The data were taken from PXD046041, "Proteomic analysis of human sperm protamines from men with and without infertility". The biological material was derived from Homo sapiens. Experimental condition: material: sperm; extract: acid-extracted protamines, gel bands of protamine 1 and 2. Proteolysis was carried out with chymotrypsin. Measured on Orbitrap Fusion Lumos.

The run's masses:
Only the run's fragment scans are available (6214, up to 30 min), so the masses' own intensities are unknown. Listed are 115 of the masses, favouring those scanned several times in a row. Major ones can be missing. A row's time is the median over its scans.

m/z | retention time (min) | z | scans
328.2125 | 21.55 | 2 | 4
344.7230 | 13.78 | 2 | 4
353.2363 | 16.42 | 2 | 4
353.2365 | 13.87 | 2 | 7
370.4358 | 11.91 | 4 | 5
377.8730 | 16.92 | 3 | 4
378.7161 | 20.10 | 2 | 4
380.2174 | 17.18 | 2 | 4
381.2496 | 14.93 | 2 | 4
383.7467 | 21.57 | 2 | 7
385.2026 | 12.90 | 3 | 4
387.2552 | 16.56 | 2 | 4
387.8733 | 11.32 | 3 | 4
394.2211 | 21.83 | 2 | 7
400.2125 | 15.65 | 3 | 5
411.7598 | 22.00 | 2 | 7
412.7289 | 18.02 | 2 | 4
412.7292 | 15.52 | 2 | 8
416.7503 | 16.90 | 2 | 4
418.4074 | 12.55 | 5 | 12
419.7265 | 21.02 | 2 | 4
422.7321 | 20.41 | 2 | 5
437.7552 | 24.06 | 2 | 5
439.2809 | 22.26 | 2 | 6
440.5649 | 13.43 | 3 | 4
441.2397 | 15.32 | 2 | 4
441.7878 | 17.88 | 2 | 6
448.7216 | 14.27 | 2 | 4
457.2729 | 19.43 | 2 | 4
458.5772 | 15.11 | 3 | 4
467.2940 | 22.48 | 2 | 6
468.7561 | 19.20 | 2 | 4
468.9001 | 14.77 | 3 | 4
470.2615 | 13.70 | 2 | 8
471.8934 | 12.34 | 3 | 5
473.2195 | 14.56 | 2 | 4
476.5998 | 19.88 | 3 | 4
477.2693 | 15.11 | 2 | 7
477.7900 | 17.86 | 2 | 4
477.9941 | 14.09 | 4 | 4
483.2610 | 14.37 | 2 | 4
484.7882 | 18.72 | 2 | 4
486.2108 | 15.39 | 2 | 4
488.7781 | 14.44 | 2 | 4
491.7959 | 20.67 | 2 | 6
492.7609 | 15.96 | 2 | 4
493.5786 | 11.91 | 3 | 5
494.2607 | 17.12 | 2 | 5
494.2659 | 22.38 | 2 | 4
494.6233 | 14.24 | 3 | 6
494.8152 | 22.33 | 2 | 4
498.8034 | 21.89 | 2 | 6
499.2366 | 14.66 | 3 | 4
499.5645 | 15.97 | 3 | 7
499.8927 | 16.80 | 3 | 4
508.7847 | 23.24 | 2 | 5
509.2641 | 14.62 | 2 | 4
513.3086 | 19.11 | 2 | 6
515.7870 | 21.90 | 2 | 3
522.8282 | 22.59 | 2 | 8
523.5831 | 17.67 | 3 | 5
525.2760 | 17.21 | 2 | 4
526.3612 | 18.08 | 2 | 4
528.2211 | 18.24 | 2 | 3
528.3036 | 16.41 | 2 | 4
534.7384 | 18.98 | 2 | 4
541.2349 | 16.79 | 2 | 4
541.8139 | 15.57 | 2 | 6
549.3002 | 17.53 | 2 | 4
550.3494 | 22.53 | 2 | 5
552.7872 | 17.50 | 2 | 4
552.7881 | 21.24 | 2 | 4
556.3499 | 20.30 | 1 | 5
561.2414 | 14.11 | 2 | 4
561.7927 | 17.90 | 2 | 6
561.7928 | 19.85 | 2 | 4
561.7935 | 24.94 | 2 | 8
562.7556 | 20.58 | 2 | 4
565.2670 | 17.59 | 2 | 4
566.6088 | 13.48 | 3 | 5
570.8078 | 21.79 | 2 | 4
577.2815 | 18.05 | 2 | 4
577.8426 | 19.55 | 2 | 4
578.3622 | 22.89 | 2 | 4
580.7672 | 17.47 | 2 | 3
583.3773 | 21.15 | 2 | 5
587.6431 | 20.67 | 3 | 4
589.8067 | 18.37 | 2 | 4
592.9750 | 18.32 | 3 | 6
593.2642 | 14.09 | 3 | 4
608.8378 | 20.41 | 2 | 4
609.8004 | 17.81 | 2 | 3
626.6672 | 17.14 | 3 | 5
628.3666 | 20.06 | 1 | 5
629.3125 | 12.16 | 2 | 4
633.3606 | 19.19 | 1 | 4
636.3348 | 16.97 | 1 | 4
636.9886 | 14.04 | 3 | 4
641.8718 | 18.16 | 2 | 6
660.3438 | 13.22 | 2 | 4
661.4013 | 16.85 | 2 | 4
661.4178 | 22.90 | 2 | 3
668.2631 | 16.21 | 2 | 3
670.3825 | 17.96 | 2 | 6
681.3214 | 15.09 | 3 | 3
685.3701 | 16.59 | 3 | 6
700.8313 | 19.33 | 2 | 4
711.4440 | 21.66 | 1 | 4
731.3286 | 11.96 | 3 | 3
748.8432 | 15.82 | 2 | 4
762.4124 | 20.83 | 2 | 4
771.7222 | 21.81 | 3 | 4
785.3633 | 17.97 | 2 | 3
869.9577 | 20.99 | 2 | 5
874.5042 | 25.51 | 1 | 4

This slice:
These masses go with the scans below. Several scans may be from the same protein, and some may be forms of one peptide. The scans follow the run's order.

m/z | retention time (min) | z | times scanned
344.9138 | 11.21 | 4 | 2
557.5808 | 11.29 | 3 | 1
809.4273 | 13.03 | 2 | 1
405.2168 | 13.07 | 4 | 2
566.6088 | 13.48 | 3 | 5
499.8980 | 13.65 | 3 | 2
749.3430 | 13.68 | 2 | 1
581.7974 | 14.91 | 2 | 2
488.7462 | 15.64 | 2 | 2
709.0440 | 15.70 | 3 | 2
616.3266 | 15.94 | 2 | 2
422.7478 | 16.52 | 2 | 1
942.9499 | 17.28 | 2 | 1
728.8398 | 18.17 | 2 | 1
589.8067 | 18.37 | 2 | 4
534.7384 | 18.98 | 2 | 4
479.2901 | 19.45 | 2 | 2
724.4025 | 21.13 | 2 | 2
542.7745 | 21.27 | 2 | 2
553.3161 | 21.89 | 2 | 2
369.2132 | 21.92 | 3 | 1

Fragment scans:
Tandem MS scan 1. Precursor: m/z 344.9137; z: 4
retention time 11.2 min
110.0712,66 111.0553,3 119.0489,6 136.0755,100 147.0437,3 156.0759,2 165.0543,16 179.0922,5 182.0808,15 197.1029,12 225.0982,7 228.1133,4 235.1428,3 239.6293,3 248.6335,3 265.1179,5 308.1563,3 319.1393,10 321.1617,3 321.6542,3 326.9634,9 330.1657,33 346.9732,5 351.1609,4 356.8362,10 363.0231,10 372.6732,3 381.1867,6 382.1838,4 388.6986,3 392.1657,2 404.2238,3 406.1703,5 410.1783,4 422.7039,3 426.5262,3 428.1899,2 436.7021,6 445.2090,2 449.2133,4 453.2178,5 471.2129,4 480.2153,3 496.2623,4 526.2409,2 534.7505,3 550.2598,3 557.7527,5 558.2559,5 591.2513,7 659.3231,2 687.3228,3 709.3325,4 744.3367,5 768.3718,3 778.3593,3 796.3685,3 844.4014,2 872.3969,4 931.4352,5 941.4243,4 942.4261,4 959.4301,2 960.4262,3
Assignments: 110.0712 Imm-H, 136.0755 Imm-Y, 182.0808 y1, 197.1029 internal SH-CO, 225.0982 internal SH, 235.1428 a2, 319.1393 y2, 406.1703 y3, 410.1783 internal HGQS, 426.5262 y10+++, 449.2133 internal YER, 550.2598 internal YERT, 557.7527 y9++, 558.2559 y9++ isotope, 591.2513 y5, 768.3718 b6-H2O
Top hit: VYERTHGQSHY, 98%
From: Protamine-2 (PRM2, P04554)

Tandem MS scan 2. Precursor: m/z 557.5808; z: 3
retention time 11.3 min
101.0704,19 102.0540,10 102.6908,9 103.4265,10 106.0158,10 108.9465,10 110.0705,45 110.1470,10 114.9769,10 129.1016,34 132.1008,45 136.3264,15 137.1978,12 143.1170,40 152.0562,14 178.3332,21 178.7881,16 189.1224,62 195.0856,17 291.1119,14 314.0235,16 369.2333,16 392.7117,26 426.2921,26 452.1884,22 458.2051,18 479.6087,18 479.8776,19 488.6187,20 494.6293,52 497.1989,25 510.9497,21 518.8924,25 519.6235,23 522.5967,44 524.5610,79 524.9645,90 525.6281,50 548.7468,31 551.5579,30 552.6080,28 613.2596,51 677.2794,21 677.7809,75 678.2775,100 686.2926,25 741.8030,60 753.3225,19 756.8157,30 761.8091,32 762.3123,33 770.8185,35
Assignments: 101.0704 Imm-Q, 102.0540 Imm-E, 110.0705 Imm-H, 132.1008 y1, 189.1224 y2, 195.0856 b2, 452.1884 b4, 548.7468 b10++, 613.2596 b11++, 677.7809 b12++, 678.2775 b12++ isotope, 686.2926 y6-NH3, 741.8030 b13++, 761.8091 b14-NH3++, 762.3123 b14-NH3++ isotope
Top hit: HGQEQGHHGQEEQGL, 99%
From: Protamine-2 (PRM2, P04554)

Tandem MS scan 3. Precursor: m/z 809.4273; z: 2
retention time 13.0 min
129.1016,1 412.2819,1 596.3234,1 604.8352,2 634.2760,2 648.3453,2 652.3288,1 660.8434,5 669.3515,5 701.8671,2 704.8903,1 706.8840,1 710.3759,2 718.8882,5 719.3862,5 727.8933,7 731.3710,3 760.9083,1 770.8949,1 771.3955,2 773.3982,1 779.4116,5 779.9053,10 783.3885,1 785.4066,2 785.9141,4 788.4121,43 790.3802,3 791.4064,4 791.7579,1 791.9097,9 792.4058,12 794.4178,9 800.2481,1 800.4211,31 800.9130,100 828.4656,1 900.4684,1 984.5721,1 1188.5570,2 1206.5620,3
Assignments: 412.2819 b3, 596.3234 b10-NH3++, 604.8352 b10++, 634.2760 y5, 660.8434 b11-NH3++, 669.3515 b11++, 710.3759 b12-NH3++, 718.8882 b12++, 719.3862 b12++ isotope, 731.3710 y12++, 790.3802 y6, 800.4211 prec-H2O++, 800.9130 prec-NH3++, 828.4656 b7, 984.5721 b8, 1188.5570 y10-H2O, 1206.5620 y10
Top hit: RVRSLSERSHEVY, 95%
From: Protamine-2 (PRM2, P04554)

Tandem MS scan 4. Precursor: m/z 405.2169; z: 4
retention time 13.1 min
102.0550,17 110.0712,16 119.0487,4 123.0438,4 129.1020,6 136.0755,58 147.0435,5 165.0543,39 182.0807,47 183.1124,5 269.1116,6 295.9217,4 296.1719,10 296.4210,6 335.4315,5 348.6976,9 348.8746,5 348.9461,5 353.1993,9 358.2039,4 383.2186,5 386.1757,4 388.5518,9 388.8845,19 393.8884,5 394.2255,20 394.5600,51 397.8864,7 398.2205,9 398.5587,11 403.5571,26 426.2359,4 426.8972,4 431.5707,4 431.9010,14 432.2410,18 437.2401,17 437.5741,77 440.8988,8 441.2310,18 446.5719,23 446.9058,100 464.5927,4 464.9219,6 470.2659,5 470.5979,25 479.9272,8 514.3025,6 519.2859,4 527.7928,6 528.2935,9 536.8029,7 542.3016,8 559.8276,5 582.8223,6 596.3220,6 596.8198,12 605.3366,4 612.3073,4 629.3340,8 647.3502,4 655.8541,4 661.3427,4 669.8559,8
Assignments: 102.0550 Imm-E, 110.0712 Imm-H, 136.0755 Imm-Y, 182.0807 y1, 403.5571 b10+++, 446.5719 b11+++, 527.7928 b9-NH3++, 596.3220 b10-NH3++
Top hit: RVRSLSERSHEVY, 50%
From: Protamine-2 (PRM2, P04554), if the peptide is right

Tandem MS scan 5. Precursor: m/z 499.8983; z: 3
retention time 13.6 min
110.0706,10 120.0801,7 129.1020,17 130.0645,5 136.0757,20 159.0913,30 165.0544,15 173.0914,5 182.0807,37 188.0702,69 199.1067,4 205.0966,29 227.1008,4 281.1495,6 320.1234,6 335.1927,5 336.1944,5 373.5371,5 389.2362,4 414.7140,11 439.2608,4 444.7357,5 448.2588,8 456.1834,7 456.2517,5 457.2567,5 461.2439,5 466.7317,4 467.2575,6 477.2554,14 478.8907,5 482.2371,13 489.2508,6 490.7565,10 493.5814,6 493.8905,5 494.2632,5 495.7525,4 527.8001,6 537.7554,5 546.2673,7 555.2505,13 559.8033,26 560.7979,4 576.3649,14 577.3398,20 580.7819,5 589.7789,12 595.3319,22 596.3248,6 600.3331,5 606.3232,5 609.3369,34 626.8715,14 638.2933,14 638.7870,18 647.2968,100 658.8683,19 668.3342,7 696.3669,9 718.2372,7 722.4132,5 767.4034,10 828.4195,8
Assignments: 136.0757 Imm-Y, 159.0913 Imm-W, 205.0966 y1, 320.1234 y2, 482.2371 b7++, 493.8905 prec-H2O+++, 537.7554 b8-NH3++, 546.2673 b8++, 576.3649 b4, 580.7819 b9-H2O++, 589.7789 b9++, 638.2933 b10-H2O++, 638.7870 b10-NH3++, 647.2968 b10++, 718.2372 internal PEC[+58.0055]QSD
Top hit: RYKKPEC[+58.0055]QSDW, 99%
From: Antileukoproteinase (SLPI, P03973)

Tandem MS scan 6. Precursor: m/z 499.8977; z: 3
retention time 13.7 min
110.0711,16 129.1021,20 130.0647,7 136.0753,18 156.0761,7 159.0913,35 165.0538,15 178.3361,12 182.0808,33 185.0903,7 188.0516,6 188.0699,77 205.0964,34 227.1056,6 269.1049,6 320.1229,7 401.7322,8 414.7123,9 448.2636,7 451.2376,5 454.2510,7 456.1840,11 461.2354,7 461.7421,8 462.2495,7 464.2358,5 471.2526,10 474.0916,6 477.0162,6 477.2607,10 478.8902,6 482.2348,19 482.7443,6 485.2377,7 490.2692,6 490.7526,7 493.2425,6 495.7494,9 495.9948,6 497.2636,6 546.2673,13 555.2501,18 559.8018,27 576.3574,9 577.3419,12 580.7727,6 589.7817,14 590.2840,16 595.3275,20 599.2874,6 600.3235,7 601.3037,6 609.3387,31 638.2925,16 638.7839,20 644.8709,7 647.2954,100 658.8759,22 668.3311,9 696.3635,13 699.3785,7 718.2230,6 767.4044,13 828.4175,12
Same precursor as scan 5 and at about the same time. Recurring here: that scan's b4, b7++, b8++, b9++, b10++, y1 and y2.
Assignments: 136.0753 Imm-Y, 159.0913 Imm-W, 205.0964 y1, 320.1229 y2, 401.7322 b6++, 448.2636 b3, 482.2348 b7++, 546.2673 b8++, 576.3574 b4, 580.7727 b9-H2O++, 589.7817 b9++, 590.2840 b9++ isotope, 638.2925 b10-H2O++, 638.7839 b10-NH3++, 647.2954 b10++
Top hit: RYKKPEC[+58.0055]QSDW, 99%
From: Antileukoproteinase (SLPI, P03973)

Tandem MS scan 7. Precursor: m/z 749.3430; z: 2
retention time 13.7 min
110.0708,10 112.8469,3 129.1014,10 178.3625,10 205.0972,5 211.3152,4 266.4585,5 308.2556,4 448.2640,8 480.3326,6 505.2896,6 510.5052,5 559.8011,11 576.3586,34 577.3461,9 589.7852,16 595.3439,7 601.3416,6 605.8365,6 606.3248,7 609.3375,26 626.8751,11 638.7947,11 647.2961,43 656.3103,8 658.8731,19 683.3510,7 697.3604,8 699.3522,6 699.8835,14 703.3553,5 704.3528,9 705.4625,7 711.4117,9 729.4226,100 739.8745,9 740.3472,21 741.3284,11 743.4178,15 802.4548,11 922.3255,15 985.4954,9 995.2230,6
Same neutral mass as scan 6, at another charge and at about the same time. Shared peaks include scan 6's b3, b4, b9++, b10++ and y1.
Assignments: 205.0972 y1, 448.2640 b3, 576.3586 b4, 589.7852 b9++, 638.7947 b10-NH3++, 647.2961 b10++, 740.3472 prec-H2O++, 802.4548 b6, 922.3255 y7
Top hit: RYKKPEC[+58.0055]QSDW, 99%
From: Antileukoproteinase (SLPI, P03973)

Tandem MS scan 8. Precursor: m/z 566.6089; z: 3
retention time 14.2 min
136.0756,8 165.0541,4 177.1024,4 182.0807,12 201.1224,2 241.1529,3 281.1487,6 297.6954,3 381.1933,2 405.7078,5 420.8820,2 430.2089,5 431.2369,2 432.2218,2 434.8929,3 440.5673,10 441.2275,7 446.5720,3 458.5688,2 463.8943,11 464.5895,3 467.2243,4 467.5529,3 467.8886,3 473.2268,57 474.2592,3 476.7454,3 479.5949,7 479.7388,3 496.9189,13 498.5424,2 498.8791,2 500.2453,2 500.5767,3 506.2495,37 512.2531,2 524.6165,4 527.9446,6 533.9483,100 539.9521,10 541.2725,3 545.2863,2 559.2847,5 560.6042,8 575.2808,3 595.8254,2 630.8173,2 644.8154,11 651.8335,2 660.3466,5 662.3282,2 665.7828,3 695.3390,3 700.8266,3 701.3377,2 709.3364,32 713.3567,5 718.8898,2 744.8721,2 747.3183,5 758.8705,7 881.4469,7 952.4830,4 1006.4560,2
Relative to scan 3, this peptide measures about 79.96 Da heavier. Shifted by that mass, divided by the ion's charge: scan 3's b10++ to 644.8154, b11++ to 709.3364, b12++ to 758.8705.
Assignments: 136.0756 Imm-Y, 182.0807 y1, 201.1224 internal LS, 241.1529 b4-H3PO4++, 281.1487 y2, 297.6954 b5-H3PO4++, 381.1933 b6-H2O++, 533.9483 prec-H3PO4+++, 560.6042 prec-H2O+++, 595.8254 b10-H3PO4++, 644.8154 b10++, 660.3466 b11-H3PO4++, 700.8266 b11-NH3++, 709.3364 b11++, 758.8705 b12++, 1006.4560 y8
Top hit: RVRS[+79.9663]LSERSHEVY, 85%
From: Protamine-2 (PRM2, P04554)

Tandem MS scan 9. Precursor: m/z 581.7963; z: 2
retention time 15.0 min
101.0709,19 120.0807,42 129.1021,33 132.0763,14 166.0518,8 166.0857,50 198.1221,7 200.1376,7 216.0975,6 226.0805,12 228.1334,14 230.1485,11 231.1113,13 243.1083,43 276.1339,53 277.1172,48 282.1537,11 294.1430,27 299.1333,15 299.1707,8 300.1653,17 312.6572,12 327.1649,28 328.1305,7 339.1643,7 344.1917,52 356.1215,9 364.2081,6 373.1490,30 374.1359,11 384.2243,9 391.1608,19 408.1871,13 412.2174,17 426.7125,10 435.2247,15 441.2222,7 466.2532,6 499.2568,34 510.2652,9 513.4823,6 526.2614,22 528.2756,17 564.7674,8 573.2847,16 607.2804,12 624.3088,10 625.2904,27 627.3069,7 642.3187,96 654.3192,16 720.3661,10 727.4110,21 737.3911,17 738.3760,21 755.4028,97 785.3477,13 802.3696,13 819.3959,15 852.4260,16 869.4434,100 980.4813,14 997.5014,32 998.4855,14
Assignments: 101.0709 Imm-Q, 120.0807 Imm-F, 166.0857 y1, 200.1376 internal NI-CO, 216.0975 internal TN, 228.1334 internal NI, 230.1485 b2, 243.1083 internal NQ, 276.1339 y2-H2O, 277.1172 y2-NH3, 294.1430 y2, 299.1333 internal NPS, 312.6572 b6-H2O++, 327.1649 b3-NH3, 344.1917 b3, 391.1608 y3-NH3, 408.1871 y3, 412.2174 internal PSNI, 426.7125 b8-NH3++, 435.2247 b8++, 499.2568 b9++, 510.2652 b5-H2O, 526.2614 internal PSNIN, 528.2756 b5, 573.2847 prec-NH3++, 624.3088 b6-H2O, 625.2904 b6-NH3, 642.3187 b6, 654.3192 internal PSNINQ, 727.4110 a7, 737.3911 b7-H2O, 738.3760 b7-NH3, 755.4028 b7, 802.3696 y7-NH3, 819.3959 y7, 869.4434 b8, 980.4813 b9-NH3, 997.5014 b9
Top hit: KTNPSNINQF, 98%
From: Calcium-binding tyrosine phosphorylation-regulated protein (CABYR, O75952)

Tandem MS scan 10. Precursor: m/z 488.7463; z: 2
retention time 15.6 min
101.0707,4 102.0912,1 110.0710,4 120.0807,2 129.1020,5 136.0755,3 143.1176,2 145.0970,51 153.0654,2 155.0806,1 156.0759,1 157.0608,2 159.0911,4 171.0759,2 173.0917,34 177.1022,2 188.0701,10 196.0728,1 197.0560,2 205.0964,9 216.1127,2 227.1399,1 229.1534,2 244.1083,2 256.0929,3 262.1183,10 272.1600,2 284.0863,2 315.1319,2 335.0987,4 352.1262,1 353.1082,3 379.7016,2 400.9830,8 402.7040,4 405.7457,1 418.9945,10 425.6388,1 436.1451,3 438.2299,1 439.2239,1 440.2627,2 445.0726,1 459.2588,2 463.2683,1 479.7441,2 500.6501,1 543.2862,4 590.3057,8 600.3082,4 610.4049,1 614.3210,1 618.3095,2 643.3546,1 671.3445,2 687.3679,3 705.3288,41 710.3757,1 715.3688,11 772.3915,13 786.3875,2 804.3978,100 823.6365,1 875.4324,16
Assignments: 145.0970 a2, 155.0806 b2-H2O, 159.0911 Imm-W, 173.0917 b2, 205.0964 y1, 244.1083 y2-H2O, 262.1183 y2, 272.1600 b3, 402.7040 y7++, 479.7441 prec-H2O++, 543.2862 b5, 590.3057 y5, 705.3288 y6, 715.3688 b7, 772.3915 b8, 786.3875 y7-H2O, 804.3978 y7, 875.4324 y8
Top hit: TAVDRTAGW, 99%
From: Lactotransferrin (LTF, P02788)

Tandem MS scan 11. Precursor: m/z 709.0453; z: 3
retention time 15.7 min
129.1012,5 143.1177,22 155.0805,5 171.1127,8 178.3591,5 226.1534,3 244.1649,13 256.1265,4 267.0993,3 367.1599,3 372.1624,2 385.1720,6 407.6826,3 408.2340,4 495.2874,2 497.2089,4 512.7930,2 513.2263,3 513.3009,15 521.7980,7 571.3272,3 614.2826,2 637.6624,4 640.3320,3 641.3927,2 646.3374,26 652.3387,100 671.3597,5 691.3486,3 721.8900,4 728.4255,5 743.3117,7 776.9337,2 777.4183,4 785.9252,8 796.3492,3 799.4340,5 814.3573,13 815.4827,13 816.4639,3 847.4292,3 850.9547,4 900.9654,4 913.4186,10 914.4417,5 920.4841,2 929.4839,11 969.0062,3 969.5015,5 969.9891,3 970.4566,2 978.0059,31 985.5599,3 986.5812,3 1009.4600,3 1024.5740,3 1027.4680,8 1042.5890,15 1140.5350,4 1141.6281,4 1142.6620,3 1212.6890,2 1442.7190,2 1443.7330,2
Assignments: 129.1012 y1-H2O, 143.1177 a2, 155.0805 internal PG, 171.1127 b2, 226.1534 y2-H2O, 244.1649 y2, 256.1265 internal PGT, 385.1720 internal PGTE, 408.2340 y8++, 495.2874 y5-H2O, 512.7930 y11-H2O++, 513.2263 internal PGTEQ, 513.3009 y5, 521.7980 y11++, 571.3272 y12++, 641.3927 y6, 652.3387 y20+++, 671.3597 y14++, 721.8900 y15++, 728.4255 y7, 776.9337 y16-H2O++, 777.4183 y16-NH3++, 785.9252 y16++, 900.9654 y18++, 913.4186 b9, 920.4841 y19-H2O++, 929.4839 y19++, 969.0062 y20-H2O++, 969.5015 y20-NH3++, 978.0059 y20++, 985.5599 y10, 1024.5740 y11-H2O, 1042.5890 y11, 1140.5350 b12, 1212.6890 y13
Top hit: AVPGTEQTEAVGGLSSKPATPK, 99%
From: Calcium-binding tyrosine phosphorylation-regulated protein (CABYR, O75952)

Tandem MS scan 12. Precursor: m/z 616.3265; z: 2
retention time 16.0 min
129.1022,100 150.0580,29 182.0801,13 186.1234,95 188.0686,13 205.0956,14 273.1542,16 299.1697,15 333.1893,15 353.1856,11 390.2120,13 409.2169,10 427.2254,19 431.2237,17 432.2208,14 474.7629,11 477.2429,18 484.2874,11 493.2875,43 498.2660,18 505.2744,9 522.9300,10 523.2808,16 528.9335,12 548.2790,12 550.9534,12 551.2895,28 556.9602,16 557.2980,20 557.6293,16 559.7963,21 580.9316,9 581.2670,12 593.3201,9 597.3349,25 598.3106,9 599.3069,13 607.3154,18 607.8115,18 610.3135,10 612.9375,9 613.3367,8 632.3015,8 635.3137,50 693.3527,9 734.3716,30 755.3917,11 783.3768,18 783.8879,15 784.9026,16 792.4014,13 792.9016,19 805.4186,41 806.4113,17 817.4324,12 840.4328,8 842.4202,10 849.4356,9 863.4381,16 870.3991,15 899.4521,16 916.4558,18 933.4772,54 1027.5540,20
Assignments: 186.1234 internal GK, 205.0956 y1, 273.1542 internal SGK, 299.1697 b3, 333.1893 y2, 390.2120 y3, 409.2169 b4-H2O, 427.2254 b4, 477.2429 y4, 498.2660 b5, 505.2744 b11-H2O++, 548.2790 y5, 551.2895 y11-NH3++, 559.7963 y11++, 597.3349 b6, 607.3154 prec-H2O++, 607.8115 prec-NH3++, 635.3137 y6, 734.3716 y7, 755.3917 b8, 805.4186 y8, 842.4202 b9, 899.4521 b10, 916.4558 y9-NH3, 933.4772 y9, 1027.5540 b11
Top hit: [+42.0106]-AGKQAVSASGKW, 99%
From: Cytochrome b-c1 complex subunit 7 (UQCRB, P14927)

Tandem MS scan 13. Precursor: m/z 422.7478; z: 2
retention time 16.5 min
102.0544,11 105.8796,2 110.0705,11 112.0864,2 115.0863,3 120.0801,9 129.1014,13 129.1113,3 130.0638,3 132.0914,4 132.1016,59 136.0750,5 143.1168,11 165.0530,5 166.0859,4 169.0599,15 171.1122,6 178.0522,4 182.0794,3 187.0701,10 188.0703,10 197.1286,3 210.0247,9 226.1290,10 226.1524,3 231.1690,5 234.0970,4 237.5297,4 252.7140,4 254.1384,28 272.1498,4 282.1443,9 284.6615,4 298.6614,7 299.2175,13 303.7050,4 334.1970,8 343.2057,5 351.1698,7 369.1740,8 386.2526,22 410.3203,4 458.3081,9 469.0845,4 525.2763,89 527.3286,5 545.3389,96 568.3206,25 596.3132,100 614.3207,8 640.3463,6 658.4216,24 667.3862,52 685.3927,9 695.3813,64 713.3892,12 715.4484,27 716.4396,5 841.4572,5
Assignments: 102.0544 a1, 112.0864 Imm-R-NH3, 129.1113 Imm-R, 132.1016 y1, 143.1168 internal GI-CO, 169.0599 b2-H2O, 171.1122 internal GI, 187.0701 b2, 231.1690 y2, 272.1498 b5++, 282.1443 b3-H2O, 298.6614 b6-H2O++, 369.1740 b4-H2O, 458.3081 y4, 525.2763 b5-H2O, 527.3286 y5-H2O, 545.3389 y5, 596.3132 b6-H2O, 614.3207 b6, 658.4216 y6, 685.3927 a7, 695.3813 b7-H2O, 713.3892 b7, 715.4484 y7
Top hit: EGISRAVL, 99%
From: Calcium-binding tyrosine phosphorylation-regulated protein (CABYR, O75952)

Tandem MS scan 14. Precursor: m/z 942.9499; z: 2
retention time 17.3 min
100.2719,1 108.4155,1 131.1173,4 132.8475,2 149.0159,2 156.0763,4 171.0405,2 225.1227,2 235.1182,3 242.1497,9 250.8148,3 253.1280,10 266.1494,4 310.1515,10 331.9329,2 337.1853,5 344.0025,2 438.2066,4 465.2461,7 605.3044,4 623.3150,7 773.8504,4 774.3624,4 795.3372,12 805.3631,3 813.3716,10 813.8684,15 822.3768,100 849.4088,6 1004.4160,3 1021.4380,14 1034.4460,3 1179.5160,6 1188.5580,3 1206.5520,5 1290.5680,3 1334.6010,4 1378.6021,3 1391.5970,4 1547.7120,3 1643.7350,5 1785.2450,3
Assignments: 156.0763 y1, 225.1227 b2-NH3, 235.1182 y2-H2O, 242.1497 b2, 253.1280 y2, 266.1494 internal PPA, 310.1515 y3, 337.1853 internal PPAA, 438.2066 y4, 465.2461 internal PPAAQ, 773.8504 y15++, 795.3372 y7, 813.3716 y16-H2O++, 813.8684 y16-NH3++, 822.3768 y16++, 1004.4160 y9-NH3, 1021.4380 y9, 1179.5160 y11, 1378.6021 y13, 1643.7350 y16
Top hit: LQPPAAQGTPEPC[+58.0055]VQGPH, 99%
From: IQ domain-containing protein N (IQCN, Q9H0B3)

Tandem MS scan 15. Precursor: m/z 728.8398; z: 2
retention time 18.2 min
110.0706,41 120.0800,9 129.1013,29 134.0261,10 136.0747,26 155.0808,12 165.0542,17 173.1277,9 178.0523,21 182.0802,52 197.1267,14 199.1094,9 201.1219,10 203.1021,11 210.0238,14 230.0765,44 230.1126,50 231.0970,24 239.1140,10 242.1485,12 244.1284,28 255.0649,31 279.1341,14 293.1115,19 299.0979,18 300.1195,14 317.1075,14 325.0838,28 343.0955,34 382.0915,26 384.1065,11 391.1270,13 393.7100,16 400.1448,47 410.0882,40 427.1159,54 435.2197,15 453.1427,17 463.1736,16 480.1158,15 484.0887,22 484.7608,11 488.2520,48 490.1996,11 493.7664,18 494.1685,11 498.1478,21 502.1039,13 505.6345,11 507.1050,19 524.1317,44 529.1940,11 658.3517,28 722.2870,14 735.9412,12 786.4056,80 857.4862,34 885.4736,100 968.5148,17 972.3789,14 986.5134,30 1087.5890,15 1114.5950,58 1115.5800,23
Assignments: 136.0747 Imm-Y, 182.0802 y1, 230.1126 internal TAG, 325.0838 y2-H2O, 343.0955 y2, 391.1270 internal TQC[+58.0055], 393.7100 b8++, 453.1427 y3-H2O, 484.7608 b10-H2O++, 490.1996 internal VTQC[+58.0055], 493.7664 b10++, 658.3517 b6, 786.4056 b8, 857.4862 a9, 885.4736 b9, 968.5148 b10-H2O, 986.5134 b10, 1114.5950 b11
Top hit: RDLTTAGAVTQC[+58.0055]Y, 99%
From: Large ribosomal subunit protein eL20 (RPL18A, Q02543)

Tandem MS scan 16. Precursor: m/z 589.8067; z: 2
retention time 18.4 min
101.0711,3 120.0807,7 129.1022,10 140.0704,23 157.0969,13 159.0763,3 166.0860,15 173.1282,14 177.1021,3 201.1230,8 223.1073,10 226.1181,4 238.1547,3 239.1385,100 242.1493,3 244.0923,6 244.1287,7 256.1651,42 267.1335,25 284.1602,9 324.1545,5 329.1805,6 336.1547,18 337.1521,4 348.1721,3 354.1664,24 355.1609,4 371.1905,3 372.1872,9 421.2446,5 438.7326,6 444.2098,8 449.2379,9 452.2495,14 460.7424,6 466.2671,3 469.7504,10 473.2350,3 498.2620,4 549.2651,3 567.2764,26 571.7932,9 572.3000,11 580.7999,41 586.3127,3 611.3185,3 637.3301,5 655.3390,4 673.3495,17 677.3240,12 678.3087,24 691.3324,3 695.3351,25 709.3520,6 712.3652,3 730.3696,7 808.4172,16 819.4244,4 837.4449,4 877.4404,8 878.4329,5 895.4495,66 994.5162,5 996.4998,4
Assignments: 120.0807 Imm-F, 157.0969 a2, 166.0860 y1, 256.1651 a3, 267.1335 y2, 284.1602 b3, 452.2495 b5, 498.2620 b11-H2O++, 580.7999 prec-H2O++, 709.3520 b8-H2O, 877.4404 y9-H2O, 895.4495 y9, 994.5162 y10, 996.4998 b11-NH3
Top hit: PSVAPSSTGKTF, 65%
From: NADH dehydrogenase [ubiquinone] 1 alpha subcomplex assembly factor 2 (NDUFAF2, Q8N183), if the peptide is right

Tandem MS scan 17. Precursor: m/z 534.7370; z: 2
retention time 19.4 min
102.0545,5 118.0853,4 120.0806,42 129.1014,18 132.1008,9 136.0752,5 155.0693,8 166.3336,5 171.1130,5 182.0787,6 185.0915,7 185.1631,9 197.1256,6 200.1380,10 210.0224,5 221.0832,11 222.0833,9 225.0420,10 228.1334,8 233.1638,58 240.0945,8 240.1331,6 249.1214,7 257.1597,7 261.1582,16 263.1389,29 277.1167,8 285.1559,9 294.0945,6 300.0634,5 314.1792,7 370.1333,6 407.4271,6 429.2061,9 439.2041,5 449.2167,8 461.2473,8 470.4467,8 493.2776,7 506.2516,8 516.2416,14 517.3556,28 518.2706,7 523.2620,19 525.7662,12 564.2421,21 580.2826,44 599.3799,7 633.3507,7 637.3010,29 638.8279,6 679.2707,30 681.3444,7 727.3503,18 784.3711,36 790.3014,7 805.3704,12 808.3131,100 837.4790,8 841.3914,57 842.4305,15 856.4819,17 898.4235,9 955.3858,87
Assignments: 102.0545 Imm-E, 120.0806 Imm-F, 132.1008 y1, 233.1638 a2, 261.1582 b2, 449.2167 y3, 564.2421 y4, 679.2707 y5, 790.3014 y6-H2O, 808.3131 y6, 955.3858 y7
Top hit: IFEDDRC[+58.0055]L, 99%
From: Adenosine 5'-monophosphoramidase HINT1 (HINT1, P49773)

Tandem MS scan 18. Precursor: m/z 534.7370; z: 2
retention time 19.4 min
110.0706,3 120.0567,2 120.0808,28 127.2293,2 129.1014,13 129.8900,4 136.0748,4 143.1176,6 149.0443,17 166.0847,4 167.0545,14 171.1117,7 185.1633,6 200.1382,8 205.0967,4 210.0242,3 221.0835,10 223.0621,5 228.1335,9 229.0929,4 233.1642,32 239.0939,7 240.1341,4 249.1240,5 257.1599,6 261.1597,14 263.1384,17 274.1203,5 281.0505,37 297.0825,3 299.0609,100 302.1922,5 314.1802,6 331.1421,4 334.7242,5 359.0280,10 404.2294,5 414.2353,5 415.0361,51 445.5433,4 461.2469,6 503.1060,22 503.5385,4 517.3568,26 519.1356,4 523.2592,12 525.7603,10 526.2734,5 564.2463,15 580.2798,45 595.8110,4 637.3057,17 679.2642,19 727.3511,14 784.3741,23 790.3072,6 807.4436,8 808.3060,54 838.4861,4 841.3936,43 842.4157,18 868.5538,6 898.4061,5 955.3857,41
The same precursor as scan 17 and at about the same time. Recurring here: that scan's b2, y4, y5, y6 and y7.
Assignments: 120.0808 Imm-F, 233.1642 a2, 261.1597 b2, 564.2463 y4, 679.2642 y5, 790.3072 y6-H2O, 808.3060 y6, 955.3857 y7
Top hit: IFEDDRC[+58.0055]L, 99%
From: Adenosine 5'-monophosphoramidase HINT1 (HINT1, P49773)

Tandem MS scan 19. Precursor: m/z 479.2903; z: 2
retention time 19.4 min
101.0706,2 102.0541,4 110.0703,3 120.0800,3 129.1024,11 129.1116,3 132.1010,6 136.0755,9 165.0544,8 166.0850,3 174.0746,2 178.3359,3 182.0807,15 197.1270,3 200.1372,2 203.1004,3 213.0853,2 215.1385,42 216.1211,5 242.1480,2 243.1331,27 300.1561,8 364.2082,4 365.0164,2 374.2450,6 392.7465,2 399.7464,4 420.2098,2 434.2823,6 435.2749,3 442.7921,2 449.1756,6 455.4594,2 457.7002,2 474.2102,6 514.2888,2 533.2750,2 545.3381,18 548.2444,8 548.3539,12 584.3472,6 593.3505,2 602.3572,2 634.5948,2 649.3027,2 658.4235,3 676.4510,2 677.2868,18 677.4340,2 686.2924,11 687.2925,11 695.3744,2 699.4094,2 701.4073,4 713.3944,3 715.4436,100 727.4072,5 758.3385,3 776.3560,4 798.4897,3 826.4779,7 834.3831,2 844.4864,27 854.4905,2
Against scan 13, the neutral mass is about 113.09 Da heavier. Shared peaks include scan 13's y1, y5, y6 and y7. Moved by the same mass: that scan's b2 to 300.1561 (b3 here), b6 to 727.4072 (b7 here), b7 to 826.4779 (b8 here).
Assignments: 102.0541 Imm-E, 129.1116 Imm-R, 132.1010 y1, 215.1385 a2, 243.1331 b2, 300.1561 b3, 364.2082 b7++, 545.3381 y5, 658.4235 y6, 699.4094 a7, 715.4436 y7, 727.4072 b7, 826.4779 b8, 844.4864 y8
Top hit: LEGISRAVL, 99%
From: Calcium-binding tyrosine phosphorylation-regulated protein (CABYR, O75952)

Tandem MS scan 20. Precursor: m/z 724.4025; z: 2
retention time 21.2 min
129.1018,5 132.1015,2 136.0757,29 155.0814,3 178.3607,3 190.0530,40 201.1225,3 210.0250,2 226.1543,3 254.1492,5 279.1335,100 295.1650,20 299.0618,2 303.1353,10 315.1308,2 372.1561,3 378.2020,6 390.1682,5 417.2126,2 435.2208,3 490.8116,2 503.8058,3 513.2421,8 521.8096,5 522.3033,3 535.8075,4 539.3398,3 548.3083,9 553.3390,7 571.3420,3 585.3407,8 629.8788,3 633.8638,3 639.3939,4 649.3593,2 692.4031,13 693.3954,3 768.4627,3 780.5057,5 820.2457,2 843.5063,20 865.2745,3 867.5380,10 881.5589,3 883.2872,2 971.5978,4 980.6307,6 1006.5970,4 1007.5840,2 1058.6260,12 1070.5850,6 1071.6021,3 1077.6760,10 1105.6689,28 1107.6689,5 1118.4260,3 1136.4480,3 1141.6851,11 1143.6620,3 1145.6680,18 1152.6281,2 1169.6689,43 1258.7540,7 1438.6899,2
Assignments: 136.0757 Imm-Y, 190.0530 b1, 201.1225 internal IS, 226.1543 internal KP, 279.1335 y2, 303.1353 b2, 372.1561 b3-H2O, 378.2020 y3, 390.1682 b3, 535.8075 b9++, 585.3407 b10++, 629.8788 y11++, 633.8638 b11++, 692.4031 prec-CH4SO++, 843.5063 y7, 971.5978 y8, 1006.5970 b9-CH4SO, 1058.6260 y9, 1105.6689 b10-CH4SO, 1145.6680 y10, 1169.6689 b10, 1258.7540 y11
Top hit: [+42.0106]-M[+15.9949]ISSKPRLVVPY, 99%
From: Calcium-binding tyrosine phosphorylation-regulated protein (CABYR, O75952)

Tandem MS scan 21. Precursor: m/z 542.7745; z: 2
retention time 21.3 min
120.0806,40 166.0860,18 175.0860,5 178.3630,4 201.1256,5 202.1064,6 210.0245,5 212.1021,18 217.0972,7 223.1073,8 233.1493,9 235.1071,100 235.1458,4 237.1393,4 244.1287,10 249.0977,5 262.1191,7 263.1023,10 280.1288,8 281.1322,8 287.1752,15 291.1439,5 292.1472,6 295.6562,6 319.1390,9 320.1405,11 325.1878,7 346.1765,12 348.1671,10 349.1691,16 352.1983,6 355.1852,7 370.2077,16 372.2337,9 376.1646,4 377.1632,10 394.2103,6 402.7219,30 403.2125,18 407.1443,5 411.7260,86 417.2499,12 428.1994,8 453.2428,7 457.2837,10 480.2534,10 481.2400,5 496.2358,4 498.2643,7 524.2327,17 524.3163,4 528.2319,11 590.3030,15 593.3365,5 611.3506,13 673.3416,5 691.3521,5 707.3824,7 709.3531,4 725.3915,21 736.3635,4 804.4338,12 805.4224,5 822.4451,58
Assignments: 120.0806 Imm-F, 212.1021 internal PN, 233.1493 y2, 235.1071 a2, 263.1023 b2, 325.1878 internal PNI, 352.1983 y3-H2O, 370.2077 y3, 402.7219 y7-H2O++, 403.2125 y7-NH3++, 411.7260 y7++, 453.2428 internal PNIQ, 480.2534 y4-H2O, 481.2400 y4-NH3, 498.2643 y4, 590.3030 internal PNIQH, 593.3365 y5-H2O, 611.3506 y5, 691.3521 internal PNIQHT, 707.3824 y6-H2O, 725.3915 y6, 804.4338 y7-H2O, 805.4224 y7-NH3, 822.4451 y7
Top hit: DFPNIQHTL, 99%
From: Piercer of microtubule wall 2 protein (PIERCE2, H3BRN8)

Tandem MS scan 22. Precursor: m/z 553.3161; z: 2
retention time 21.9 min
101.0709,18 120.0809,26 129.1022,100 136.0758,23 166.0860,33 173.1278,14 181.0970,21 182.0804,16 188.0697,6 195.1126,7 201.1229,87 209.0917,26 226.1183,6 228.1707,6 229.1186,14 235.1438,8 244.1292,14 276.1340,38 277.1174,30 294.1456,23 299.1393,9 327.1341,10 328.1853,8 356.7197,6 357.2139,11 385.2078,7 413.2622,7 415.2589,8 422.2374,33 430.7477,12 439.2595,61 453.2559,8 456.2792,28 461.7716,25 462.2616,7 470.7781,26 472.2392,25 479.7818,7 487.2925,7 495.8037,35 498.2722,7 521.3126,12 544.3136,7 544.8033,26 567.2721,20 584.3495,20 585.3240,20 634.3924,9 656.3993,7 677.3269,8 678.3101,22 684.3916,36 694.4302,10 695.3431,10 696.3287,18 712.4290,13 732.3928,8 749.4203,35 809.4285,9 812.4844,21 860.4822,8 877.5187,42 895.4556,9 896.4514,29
Assignments: 101.0709 Imm-Q, 120.0809 Imm-F, 166.0860 y1, 201.1229 a2, 228.1707 internal VK, 229.1186 b2, 244.1292 internal KD, 276.1340 y2-H2O, 277.1174 y2-NH3, 294.1456 y2, 328.1853 internal DLV, 357.2139 b3, 422.2374 y3, 430.7477 y7-NH3++, 439.2595 y7++, 456.2792 internal KDLV, 461.7716 b8-H2O++, 462.2616 b8-NH3++, 470.7781 b8++, 472.2392 b4, 487.2925 y8-NH3++, 495.8037 y8++, 521.3126 y4, 544.3136 prec-H2O++, 544.8033 prec-NH3++, 585.3240 b5, 634.3924 y5, 656.3993 a6, 684.3916 b6, 732.3928 y6-NH3, 749.4203 y6, 812.4844 b7, 860.4822 y7-NH3, 877.5187 y7
Top hit: DIKDLVKQF, 99%
From: Calcium-binding tyrosine phosphorylation-regulated protein (CABYR, O75952)

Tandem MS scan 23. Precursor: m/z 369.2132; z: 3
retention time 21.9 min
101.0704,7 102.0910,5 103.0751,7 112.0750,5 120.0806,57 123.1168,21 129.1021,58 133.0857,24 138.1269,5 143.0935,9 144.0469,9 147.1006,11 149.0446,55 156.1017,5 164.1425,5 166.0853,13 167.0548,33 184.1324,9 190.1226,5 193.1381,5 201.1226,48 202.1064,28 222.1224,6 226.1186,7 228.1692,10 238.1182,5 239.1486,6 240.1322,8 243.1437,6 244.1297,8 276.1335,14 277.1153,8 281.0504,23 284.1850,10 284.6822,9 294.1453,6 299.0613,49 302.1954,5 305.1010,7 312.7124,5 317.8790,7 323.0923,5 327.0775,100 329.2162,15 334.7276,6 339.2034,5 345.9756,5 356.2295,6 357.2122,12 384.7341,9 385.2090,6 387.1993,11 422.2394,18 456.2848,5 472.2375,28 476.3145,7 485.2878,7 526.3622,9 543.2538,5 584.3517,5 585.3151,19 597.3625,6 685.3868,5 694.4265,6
Same neutral mass as scan 22, in a different charge state and at about the same time. The peaks in common include that scan's b3, b4, b5, y1, y2 and y3.
Assignments: 101.0704 Imm-Q, 120.0806 Imm-F, 166.0853 y1, 201.1226 a2, 276.1335 y2-H2O, 277.1153 y2-NH3, 294.1453 y2, 329.2162 a3, 339.2034 b3-H2O, 356.2295 internal VKQ, 357.2122 b3, 422.2394 y3, 472.2375 b4, 585.3151 b5
Top hit: DIKDLVKQF, 98%
From: Calcium-binding tyrosine phosphorylation-regulated protein (CABYR, O75952)

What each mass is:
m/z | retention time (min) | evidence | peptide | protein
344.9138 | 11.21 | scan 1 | VYERTHGQSHY | PRM2
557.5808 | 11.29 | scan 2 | HGQEQGHHGQEEQGL | PRM2
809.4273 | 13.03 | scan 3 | RVRSLSERSHEVY | PRM2
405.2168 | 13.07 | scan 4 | RVRSLSERSHEVY (uncertain) | PRM2, if the peptide is right
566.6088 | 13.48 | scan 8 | RVRS[+79.9663]LSERSHEVY | PRM2
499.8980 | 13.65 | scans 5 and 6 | RYKKPEC[+58.0055]QSDW | SLPI
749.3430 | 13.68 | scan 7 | RYKKPEC[+58.0055]QSDW | SLPI
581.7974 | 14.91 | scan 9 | KTNPSNINQF | CABYR
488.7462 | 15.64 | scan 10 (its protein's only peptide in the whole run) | TAVDRTAGW | LTF (rests on one peptide)
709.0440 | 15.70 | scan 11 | AVPGTEQTEAVGGLSSKPATPK | CABYR
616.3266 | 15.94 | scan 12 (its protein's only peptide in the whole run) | [+42.0106]-AGKQAVSASGKW | UQCRB (rests on one peptide)
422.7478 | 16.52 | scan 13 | EGISRAVL | CABYR
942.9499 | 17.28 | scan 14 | LQPPAAQGTPEPC[+58.0055]VQGPH | IQCN
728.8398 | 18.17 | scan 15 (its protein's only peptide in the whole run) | RDLTTAGAVTQC[+58.0055]Y | RPL18A (rests on one peptide)
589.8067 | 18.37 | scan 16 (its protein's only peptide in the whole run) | PSVAPSSTGKTF (uncertain) | NDUFAF2, if the peptide is right (rests on one peptide)
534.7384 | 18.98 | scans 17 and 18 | IFEDDRC[+58.0055]L | HINT1
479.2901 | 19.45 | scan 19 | LEGISRAVL | CABYR
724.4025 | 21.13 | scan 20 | [+42.0106]-M[+15.9949]ISSKPRLVVPY | CABYR
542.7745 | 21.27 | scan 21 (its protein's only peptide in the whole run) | DFPNIQHTL | PIERCE2 (rests on one peptide)
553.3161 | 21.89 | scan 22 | DIKDLVKQF | CABYR
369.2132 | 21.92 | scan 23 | DIKDLVKQF | CABYR

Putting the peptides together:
- Scans 1, 2, 3 and 8: 3 peptides of Protamine-2 (PRM2, P04554). These scans cover residues 5-17, 22-36 and 43-53 of its 102 residues. Scan 4 may belong here too.
- Scans 9, 11, 13, 19, 20, 22 and 23: 6 peptides of Calcium-binding tyrosine phosphorylation-regulated protein (CABYR, O75952). These scans cover residues 1-12, 18-36, 54-62 and 127-148 of its 493 residues.